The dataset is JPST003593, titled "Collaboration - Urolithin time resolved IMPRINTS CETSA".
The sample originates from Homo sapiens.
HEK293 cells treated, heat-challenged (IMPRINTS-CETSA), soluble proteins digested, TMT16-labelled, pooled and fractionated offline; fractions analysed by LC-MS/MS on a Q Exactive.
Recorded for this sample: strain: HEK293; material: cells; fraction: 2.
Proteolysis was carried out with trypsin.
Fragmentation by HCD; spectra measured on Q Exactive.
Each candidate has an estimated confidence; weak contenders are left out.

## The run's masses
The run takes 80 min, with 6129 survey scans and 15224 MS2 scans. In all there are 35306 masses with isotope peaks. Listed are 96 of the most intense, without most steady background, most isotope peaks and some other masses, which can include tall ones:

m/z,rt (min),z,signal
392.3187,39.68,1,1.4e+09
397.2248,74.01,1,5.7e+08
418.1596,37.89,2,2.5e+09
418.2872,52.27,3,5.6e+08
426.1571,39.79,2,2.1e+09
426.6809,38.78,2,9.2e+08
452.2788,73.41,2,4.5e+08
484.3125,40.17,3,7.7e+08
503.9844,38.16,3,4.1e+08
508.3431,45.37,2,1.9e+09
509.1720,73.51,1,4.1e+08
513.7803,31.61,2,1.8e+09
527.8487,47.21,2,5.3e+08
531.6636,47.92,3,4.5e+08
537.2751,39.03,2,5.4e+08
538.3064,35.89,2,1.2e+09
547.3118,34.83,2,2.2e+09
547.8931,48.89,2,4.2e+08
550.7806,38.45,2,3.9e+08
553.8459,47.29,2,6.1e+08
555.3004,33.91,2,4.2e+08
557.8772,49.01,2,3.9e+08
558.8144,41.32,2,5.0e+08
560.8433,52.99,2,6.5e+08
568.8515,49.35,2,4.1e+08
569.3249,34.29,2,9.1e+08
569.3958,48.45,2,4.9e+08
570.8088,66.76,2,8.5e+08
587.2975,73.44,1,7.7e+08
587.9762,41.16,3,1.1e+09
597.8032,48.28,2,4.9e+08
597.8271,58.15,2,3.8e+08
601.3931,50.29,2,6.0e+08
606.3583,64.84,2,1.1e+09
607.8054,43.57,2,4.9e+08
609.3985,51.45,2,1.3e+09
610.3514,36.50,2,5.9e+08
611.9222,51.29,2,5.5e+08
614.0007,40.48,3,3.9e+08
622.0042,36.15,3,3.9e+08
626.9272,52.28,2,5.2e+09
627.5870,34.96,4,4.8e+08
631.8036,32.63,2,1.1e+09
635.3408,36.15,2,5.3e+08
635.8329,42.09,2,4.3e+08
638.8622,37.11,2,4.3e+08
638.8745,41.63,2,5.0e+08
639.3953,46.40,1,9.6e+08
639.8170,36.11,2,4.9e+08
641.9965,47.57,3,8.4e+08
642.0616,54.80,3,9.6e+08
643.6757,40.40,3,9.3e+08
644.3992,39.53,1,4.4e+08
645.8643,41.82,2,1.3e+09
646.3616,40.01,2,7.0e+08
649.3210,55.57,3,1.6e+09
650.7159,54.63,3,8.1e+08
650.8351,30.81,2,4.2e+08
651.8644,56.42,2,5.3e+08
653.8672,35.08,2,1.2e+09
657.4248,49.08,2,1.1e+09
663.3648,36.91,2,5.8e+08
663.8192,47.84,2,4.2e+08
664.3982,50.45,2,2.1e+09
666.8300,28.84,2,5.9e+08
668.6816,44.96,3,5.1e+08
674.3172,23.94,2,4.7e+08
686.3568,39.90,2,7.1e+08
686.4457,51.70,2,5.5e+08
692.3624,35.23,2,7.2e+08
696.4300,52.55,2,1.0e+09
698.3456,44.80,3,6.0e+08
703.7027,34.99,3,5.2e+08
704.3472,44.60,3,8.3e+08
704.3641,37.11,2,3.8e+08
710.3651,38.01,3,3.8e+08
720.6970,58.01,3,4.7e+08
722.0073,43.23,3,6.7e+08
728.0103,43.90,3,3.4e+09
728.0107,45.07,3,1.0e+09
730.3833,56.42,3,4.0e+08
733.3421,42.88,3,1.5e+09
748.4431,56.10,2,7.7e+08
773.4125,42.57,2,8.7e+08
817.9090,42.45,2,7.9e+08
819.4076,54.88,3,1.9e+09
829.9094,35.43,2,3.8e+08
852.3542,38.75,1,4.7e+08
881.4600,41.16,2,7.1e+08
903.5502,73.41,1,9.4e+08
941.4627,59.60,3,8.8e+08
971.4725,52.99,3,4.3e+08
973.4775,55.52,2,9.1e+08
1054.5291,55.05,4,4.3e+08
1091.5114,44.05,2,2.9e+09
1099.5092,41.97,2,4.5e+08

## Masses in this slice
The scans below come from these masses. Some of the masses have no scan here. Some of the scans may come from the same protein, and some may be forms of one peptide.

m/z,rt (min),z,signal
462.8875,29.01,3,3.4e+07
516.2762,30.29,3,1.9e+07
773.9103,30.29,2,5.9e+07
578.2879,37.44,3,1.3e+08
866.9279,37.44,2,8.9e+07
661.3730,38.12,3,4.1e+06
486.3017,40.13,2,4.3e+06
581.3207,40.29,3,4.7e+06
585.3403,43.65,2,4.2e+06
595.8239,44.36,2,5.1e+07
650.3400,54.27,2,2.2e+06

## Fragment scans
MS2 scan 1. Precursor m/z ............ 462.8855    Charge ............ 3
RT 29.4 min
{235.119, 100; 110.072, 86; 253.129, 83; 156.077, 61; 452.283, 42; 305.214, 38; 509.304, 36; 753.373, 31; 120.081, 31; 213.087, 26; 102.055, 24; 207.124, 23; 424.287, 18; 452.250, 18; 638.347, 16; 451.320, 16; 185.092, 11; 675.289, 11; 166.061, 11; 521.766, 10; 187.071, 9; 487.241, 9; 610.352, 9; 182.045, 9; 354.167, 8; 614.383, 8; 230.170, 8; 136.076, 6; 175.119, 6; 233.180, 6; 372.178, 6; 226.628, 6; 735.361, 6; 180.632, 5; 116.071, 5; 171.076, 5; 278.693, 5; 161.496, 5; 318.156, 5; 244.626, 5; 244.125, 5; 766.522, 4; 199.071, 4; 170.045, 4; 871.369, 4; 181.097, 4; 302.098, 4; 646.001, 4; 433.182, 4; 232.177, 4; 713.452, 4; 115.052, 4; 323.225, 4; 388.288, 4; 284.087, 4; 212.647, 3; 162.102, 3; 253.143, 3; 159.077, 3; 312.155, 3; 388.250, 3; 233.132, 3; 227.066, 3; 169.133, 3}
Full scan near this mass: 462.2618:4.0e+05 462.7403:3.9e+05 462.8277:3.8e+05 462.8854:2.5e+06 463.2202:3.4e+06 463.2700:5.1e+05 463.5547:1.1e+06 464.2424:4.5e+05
Assigned peaks: y1 +H = 156.077 | y2 +P = 253.129 | y4 +PH = 487.241 | y4(2+) = 244.125 | b1 +(+304.21)-F = 452.283 | b2 +G = 509.304 | b3 +E = 638.347 | b4 +D = 753.373 | y2-H2O = 235.119 | y3-H2O = 372.178 | y8-CH4SO = 871.369 | b4-H2O = 735.361 | a1 = 424.287 | a3 = 610.352 | int. GE-CO = 159.077 | int. GE = 187.071 | int. GED-H2O = 284.087 | int. GED = 302.098 | imm E = 102.055 | imm H = 110.072 | imm F = 120.081 | tag ion = 305.214
Match: (+304.21)-FGEDM(+15.99)PHPH
Conf.: 99%
Protein: Protein deacetylase HDAC6 (HDAC6, Q9UBN7)

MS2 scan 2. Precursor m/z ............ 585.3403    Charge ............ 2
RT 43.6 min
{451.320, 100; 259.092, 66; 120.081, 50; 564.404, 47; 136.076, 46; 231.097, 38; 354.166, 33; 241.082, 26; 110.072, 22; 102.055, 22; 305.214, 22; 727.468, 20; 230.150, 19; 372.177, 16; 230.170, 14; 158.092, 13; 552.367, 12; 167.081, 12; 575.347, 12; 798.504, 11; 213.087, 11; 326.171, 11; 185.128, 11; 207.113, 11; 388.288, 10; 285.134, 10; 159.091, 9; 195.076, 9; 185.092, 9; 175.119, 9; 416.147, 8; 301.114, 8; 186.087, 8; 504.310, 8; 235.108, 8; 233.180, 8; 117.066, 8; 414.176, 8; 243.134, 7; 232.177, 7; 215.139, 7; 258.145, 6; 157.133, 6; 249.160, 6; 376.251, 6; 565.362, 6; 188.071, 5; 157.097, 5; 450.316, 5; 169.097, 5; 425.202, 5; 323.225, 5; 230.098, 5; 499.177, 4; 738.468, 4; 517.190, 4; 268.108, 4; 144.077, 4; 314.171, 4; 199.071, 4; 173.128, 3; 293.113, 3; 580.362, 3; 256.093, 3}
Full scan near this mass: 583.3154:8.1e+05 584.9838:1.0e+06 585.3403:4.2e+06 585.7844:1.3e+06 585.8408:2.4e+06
Assigned peaks: y1 +K(+304.21) = 451.320 | y2 +L = 564.404 | y3 +Y = 727.468 | y4 +A = 798.504 | b2 +EE = 259.092 | b3 +L = 372.177 | b2-H2O = 241.082 | b3-H2O = 354.166 | b4-H2O = 425.202 | a1 = 102.055 | a2 = 231.097 | int. LA-CO = 157.133 | int. LA = 185.128 | int. AY-CO = 207.113 | int. EL-CO = 215.139 | int. AY = 235.108 | int. EL = 243.134 | int. ELA = 314.171 | imm Y = 136.076 | tag ion = 305.214
Match: EELAYLK(+304.21)
Conf.: 98%
Protein: Keratin, type I cytoskeletal 10 (KRT10, P13645) (or a close relative), a common contaminant

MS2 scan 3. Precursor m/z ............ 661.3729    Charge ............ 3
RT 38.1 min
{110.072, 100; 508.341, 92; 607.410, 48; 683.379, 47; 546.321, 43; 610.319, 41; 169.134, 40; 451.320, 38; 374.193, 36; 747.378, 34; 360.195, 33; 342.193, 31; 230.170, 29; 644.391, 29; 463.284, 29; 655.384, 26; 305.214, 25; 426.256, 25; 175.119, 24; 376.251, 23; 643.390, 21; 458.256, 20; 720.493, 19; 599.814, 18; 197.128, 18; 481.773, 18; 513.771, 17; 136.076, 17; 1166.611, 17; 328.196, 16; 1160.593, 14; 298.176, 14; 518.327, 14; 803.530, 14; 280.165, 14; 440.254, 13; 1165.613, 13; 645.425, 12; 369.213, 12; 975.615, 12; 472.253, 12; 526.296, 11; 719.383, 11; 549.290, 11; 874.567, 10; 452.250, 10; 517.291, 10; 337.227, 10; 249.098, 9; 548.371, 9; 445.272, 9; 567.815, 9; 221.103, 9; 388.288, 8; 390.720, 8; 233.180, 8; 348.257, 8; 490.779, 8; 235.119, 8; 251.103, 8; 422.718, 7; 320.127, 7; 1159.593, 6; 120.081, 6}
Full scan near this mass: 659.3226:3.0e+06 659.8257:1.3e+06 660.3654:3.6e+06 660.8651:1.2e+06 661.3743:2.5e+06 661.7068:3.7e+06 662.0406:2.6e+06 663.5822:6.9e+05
Assigned peaks: y1 +K(+304.21) = 451.320 | y2 +G = 508.341 | y3 +V = 607.410 | y4 +L = 720.493 | b1 +(+304.21)-A = 376.251 | b2 +S = 463.284 | b3 +M(+15.99) = 610.319 | b4 +H = 747.378 | b4(2+) = 374.193 | b5(2+) +P = 422.718 | b6(2+) +V = 472.253 | y5-CH4SO = 803.530 | y6-CH4SO = 874.567 | y7-CH4SO = 975.615 | b2-H2O = 445.272 | b3-CH4SO = 546.321 | b4-CH4SO = 683.379 | b7-H2O(2+) = 513.771 | b8-H2O(2+) = 549.290 | a1 = 348.257 | a4 = 719.383 | int. PVT-H2O = 280.165 | int. PVT = 298.176 | int. TAM(+15.99) = 320.127 | int. M(+15.99)LV = 360.195 | int. PVTA = 369.213 | imm H = 110.072 | tag ion = 305.214
Match: (+304.21)-ASM(+15.99)HPVTAM(+15.99)LVGK(+304.21)
Conf.: 99%
Protein: Leukotriene A-4 hydrolase (LTA4H, P09960)

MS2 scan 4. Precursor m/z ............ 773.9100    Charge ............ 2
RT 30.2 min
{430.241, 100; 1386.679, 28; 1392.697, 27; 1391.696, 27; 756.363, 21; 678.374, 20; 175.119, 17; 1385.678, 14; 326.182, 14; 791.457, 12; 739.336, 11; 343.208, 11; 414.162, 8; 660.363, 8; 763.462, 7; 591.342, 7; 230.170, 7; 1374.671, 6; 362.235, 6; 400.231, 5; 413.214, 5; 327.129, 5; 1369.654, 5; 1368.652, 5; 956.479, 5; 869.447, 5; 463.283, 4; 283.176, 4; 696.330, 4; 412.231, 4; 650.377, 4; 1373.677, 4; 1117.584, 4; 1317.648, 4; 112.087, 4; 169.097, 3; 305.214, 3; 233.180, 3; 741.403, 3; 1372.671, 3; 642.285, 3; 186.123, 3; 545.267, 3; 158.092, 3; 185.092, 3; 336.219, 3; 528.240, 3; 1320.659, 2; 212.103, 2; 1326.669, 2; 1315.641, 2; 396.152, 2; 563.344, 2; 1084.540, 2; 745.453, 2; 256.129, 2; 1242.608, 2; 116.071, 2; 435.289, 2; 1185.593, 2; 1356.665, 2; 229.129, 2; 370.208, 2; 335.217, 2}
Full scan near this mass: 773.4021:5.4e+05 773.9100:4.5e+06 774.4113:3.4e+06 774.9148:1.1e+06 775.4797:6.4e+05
Assigned peaks: y1 +R = 175.119 | y3 +PA = 343.208 | y4 +S = 430.241 | y5 +D = 545.267 | y7 +PN = 756.363 | y8 +I = 869.447 | y9 +S = 956.479 | y10 +Q = 1084.540 | y11 +T = 1185.593 | b1 +(+304.21)-G = 362.235 | b2 +T = 463.283 | b3 +Q = 591.342 | b4 +S = 678.374 | b5 +I = 791.457 | b8 +PND = 1117.584 | y1-NH3 = 158.092 | y2-NH3 = 229.129 | y3-NH3 = 326.182 | y4-H2O = 412.231 | y4-NH3 = 413.214 | y5-NH3 = 528.240 | y6-NH3 = 642.285 | y7-NH3 = 739.336 | b4-H2O = 660.363 | a2 = 435.289 | a3 = 563.344 | a4 = 650.377 | a5 = 763.462 | int. PA = 169.097 | int. SP = 185.092 | int. PN = 212.103 | int. SPA = 256.129 | int. PND = 327.129 | int. PNDS = 414.162 | imm R-NH3 = 112.087 | tag ion = 305.214
Match: (+304.21)-GTQSIPNDSPAR
Conf.: 99%
Protein: Coordinator of PRMT5 and differentiation stimulator (COPRS, Q9NQ92)

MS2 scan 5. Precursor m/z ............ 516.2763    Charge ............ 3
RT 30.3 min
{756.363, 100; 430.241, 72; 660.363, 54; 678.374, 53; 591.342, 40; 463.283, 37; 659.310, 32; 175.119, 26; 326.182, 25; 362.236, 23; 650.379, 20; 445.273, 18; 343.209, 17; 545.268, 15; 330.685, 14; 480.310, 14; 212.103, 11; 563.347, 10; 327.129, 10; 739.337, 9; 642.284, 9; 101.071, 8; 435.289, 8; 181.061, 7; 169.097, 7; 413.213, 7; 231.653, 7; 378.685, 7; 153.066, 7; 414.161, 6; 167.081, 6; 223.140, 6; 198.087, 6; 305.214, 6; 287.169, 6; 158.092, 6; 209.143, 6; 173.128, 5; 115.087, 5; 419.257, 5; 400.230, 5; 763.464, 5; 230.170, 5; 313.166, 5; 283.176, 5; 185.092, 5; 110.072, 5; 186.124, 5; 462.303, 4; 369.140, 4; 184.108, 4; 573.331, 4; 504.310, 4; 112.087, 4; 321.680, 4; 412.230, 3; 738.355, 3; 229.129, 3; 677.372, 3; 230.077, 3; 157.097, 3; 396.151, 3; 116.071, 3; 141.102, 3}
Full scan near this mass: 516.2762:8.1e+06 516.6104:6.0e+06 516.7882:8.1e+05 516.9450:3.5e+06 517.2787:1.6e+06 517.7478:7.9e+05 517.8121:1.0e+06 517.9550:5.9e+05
The same neutral mass as scan 4, in a different charge state and at about the same time. Recurring here: scan 4's b2, b3, b4, y1, y3, y4, y5 and y7.
Assigned peaks: y1 +R = 175.119 | y3 +PA = 343.209 | y4 +S = 430.241 | y5 +D = 545.268 | y6 +N = 659.310 | y7 +P = 756.363 | y7(2+) = 378.685 | b1 +(+304.21)-G = 362.236 | b2 +T = 463.283 | b3 +Q = 591.342 | b4 +S = 678.374 | y1-NH3 = 158.092 | y2-NH3 = 229.129 | y3-NH3 = 326.182 | y4-H2O = 412.230 | y4-NH3 = 413.213 | y6-NH3 = 642.284 | y7-H2O = 738.355 | y7-NH3 = 739.337 | b2-H2O = 445.273 | b3-H2O = 573.331 | b4-H2O = 660.363 | a2 = 435.289 | a3 = 563.347 | a4 = 650.379 | int. PA-CO = 141.102 | int. SP-CO = 157.097 | int. SP-H2O = 167.081 | int. PA = 169.097 | int. PN-CO = 184.108 | int. SP = 185.092 | int. PN = 212.103 | int. ND = 230.077 | int. PND = 327.129 | int. PNDS = 414.161 | imm Q = 101.071 | imm R-NH3 = 112.087 | tag ion = 305.214
Match: (+304.21)-GTQSIPNDSPAR
Conf.: 99%
Protein: Coordinator of PRMT5 and differentiation stimulator (COPRS, Q9NQ92)

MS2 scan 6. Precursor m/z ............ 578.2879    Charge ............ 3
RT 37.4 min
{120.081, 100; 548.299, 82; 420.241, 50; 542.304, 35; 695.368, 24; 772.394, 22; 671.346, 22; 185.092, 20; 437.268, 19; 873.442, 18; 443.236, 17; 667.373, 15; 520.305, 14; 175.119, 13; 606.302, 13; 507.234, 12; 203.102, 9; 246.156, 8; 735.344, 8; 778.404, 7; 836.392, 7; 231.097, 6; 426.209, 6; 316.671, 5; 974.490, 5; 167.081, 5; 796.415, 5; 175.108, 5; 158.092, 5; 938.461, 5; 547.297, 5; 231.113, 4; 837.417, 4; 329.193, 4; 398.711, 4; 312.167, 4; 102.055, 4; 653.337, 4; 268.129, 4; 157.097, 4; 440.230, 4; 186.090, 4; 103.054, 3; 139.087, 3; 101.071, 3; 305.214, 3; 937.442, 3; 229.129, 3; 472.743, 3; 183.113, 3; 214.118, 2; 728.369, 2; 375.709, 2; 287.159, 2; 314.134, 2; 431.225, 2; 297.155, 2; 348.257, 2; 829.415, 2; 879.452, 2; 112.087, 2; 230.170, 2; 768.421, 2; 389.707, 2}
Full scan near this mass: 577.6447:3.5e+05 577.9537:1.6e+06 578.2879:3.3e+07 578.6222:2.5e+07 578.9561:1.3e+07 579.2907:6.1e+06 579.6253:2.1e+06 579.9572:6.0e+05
Assigned peaks: y1 +R = 175.119 | y2 +A = 246.156 | y4 +NM(+15.99) = 507.234 | y5 +V = 606.302 | y6 +E = 735.344 | y7 +T = 836.392 | y8 +T = 937.442 | b1 +(+304.21)-D = 420.241 | b2 +Q = 548.299 | b3 +F = 695.368 | b4 +T = 796.415 | y1-NH3 = 158.092 | y2-NH3 = 229.129 | y3-CH4SO = 329.193 | y4-CH4SO = 443.236 | y5-CH4SO = 542.304 | y6-CH4SO = 671.346 | y7-CH4SO = 772.394 | y8-CH4SO = 873.442 | y9-CH4SO = 974.490 | b4-H2O = 778.404 | b5-H2O = 879.452 | a2 = 520.305 | a3 = 667.373 | a4 = 768.421 | int. TT-CO = 175.108 | int. TT-H2O = 185.092 | int. TT = 203.102 | int. VN = 214.118 | int. TE = 231.097 | imm Q = 101.071 | imm E = 102.055 | imm R-NH3 = 112.087 | imm F = 120.081 | tag ion = 305.214
Match: (+304.21)-DQFTTTEVNM(+15.99)AR
Conf.: 99%
Protein: Prefoldin subunit 3 (VBP1, P61758)

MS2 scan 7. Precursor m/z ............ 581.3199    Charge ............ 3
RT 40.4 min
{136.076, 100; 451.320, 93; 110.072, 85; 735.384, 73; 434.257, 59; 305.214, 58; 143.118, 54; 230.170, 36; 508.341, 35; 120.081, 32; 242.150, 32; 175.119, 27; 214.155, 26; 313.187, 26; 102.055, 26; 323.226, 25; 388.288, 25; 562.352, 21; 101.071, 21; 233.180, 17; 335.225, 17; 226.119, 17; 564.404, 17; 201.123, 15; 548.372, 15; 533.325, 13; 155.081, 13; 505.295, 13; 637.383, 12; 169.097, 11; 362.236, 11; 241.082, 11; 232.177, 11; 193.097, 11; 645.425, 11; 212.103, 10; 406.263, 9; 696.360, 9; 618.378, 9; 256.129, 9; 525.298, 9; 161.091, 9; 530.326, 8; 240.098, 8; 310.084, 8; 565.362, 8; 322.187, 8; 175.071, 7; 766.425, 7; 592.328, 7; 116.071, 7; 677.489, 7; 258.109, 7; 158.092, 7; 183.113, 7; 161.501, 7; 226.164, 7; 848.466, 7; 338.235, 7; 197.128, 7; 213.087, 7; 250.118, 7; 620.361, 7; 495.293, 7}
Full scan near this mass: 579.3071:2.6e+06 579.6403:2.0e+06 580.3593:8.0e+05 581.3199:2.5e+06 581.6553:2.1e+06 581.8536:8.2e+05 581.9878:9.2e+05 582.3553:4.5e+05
Assigned peaks: y1 +K(+304.21) = 451.320 | y1(2+) = 226.164 | y2 +G = 508.341 | y3 +E = 637.383 | y4 +E = 766.425 | b1 +(+304.21)-E = 434.257 | b2 +V = 533.325 | b3 +S = 620.361 | b4 +D = 735.384 | b5 +L = 848.466 | a1 = 406.263 | imm Q = 101.071 | imm E = 102.055 | tag ion = 305.214
Match: (+304.21)-EVSDLQEEGK(+304.21)
Conf.: 99%
Protein: Beta-parvin (PARVB, Q9HBI1)

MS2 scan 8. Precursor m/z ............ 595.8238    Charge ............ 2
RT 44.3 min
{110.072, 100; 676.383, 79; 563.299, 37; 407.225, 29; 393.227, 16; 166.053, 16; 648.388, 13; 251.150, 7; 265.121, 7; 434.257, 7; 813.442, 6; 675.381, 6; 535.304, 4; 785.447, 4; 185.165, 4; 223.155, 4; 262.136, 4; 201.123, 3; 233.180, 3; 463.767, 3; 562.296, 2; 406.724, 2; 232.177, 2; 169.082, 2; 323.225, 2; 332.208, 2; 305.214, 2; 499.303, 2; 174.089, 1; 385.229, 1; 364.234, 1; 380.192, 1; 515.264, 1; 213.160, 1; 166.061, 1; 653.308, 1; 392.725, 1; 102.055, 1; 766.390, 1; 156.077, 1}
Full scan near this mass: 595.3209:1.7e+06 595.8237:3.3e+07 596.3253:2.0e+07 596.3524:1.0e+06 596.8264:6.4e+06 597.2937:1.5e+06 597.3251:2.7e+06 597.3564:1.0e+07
Assigned peaks: y1 +H = 156.077 | y4 +M(+15.99)LV = 515.264 | b1 +(+304.21)-E = 434.257 | b2 +E = 563.299 | b3 +L = 676.383 | a2 = 535.304 | a3 = 648.388 | int. LV-CO = 185.165 | int. LV = 213.160 | imm E = 102.055 | imm H = 110.072 | tag ion = 305.214
Match: (+304.21)-EELM(+15.99)LVH
Conf.: 75%
Protein: Protein deacetylase HDAC6 (HDAC6, Q9UBN7), if the peptide is right

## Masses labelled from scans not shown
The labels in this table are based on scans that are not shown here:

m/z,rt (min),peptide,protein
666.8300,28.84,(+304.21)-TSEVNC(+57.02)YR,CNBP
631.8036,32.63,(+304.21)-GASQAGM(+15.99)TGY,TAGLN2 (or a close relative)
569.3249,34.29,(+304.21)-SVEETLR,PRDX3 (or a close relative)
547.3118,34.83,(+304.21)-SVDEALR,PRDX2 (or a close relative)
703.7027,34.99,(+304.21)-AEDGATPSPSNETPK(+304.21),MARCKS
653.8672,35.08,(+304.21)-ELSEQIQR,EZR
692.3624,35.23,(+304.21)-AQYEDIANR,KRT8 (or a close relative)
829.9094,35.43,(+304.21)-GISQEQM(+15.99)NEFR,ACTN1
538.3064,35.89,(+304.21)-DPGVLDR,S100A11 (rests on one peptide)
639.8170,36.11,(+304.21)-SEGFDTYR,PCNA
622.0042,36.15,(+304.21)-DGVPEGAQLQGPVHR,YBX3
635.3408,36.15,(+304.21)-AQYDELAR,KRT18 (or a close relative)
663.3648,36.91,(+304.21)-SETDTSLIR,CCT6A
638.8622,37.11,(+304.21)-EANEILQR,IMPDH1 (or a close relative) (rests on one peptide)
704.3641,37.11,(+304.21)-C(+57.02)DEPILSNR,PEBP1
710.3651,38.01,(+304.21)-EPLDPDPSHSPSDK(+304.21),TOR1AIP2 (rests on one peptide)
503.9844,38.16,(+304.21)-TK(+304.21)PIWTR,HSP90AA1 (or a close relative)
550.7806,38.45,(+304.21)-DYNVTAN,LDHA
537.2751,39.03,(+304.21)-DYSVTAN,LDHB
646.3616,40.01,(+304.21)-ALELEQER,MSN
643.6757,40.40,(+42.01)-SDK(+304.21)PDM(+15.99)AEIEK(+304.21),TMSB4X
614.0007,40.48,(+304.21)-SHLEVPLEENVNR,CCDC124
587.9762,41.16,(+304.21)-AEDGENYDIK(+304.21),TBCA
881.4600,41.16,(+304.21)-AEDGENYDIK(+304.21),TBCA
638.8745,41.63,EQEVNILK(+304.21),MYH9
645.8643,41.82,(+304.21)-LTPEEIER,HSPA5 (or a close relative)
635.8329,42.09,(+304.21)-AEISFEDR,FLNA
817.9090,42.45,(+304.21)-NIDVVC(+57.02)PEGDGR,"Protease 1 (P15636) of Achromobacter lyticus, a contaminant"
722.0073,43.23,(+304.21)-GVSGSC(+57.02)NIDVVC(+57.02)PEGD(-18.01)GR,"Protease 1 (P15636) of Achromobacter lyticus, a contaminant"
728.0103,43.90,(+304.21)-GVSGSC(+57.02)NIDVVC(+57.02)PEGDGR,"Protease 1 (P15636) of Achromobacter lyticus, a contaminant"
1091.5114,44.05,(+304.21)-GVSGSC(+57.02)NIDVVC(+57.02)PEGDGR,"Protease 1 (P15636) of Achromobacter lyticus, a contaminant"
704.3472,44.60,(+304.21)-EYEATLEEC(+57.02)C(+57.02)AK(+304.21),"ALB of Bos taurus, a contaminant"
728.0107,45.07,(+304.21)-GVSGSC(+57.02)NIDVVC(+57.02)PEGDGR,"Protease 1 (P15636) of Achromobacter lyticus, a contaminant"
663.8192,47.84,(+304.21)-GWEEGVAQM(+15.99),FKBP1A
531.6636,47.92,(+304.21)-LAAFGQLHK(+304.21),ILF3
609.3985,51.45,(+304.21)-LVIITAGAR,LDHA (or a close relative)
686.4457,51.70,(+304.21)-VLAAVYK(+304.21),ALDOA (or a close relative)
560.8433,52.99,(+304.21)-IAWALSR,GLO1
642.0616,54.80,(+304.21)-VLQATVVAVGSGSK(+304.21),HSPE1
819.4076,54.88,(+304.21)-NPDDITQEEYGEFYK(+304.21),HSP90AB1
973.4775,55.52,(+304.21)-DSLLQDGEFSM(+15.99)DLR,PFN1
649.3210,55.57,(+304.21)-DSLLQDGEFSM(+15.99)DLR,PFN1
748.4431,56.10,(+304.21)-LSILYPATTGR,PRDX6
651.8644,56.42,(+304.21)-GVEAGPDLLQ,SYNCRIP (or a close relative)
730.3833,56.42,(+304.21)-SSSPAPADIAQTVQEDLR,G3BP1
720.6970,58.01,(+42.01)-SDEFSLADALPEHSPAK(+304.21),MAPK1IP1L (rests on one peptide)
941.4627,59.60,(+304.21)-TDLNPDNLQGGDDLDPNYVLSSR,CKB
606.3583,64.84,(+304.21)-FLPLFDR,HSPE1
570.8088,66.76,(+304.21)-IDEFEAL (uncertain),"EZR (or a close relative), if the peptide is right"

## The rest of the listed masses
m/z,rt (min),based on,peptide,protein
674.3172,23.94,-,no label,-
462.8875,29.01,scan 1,(+304.21)-FGEDM(+15.99)PHPH,HDAC6
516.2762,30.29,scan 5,(+304.21)-GTQSIPNDSPAR,COPRS
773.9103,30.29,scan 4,(+304.21)-GTQSIPNDSPAR,COPRS
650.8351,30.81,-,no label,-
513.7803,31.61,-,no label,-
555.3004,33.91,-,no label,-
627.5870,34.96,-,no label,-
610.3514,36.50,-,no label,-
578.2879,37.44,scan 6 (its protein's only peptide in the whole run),(+304.21)-DQFTTTEVNM(+15.99)AR,VBP1 (rests on one peptide)
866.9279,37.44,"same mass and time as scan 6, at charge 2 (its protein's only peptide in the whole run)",(+304.21)-DQFTTTEVNM(+15.99)AR,VBP1 (rests on one peptide)
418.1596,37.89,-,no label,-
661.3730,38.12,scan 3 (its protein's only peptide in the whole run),(+304.21)-ASM(+15.99)HPVTAM(+15.99)LVGK(+304.21),LTA4H (rests on one peptide)
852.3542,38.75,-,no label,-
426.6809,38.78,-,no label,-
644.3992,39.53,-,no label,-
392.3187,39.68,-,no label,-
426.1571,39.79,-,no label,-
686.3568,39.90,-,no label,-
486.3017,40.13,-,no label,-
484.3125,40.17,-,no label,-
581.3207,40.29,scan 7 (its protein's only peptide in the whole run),(+304.21)-EVSDLQEEGK(+304.21),PARVB (rests on one peptide)
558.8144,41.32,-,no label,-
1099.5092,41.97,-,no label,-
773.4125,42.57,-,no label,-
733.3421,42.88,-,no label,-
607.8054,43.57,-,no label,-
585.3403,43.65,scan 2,EELAYLK(+304.21),"KRT10 (or a close relative), a contaminant"
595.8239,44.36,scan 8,(+304.21)-EELM(+15.99)LVH (uncertain),"HDAC6, if the peptide is right"
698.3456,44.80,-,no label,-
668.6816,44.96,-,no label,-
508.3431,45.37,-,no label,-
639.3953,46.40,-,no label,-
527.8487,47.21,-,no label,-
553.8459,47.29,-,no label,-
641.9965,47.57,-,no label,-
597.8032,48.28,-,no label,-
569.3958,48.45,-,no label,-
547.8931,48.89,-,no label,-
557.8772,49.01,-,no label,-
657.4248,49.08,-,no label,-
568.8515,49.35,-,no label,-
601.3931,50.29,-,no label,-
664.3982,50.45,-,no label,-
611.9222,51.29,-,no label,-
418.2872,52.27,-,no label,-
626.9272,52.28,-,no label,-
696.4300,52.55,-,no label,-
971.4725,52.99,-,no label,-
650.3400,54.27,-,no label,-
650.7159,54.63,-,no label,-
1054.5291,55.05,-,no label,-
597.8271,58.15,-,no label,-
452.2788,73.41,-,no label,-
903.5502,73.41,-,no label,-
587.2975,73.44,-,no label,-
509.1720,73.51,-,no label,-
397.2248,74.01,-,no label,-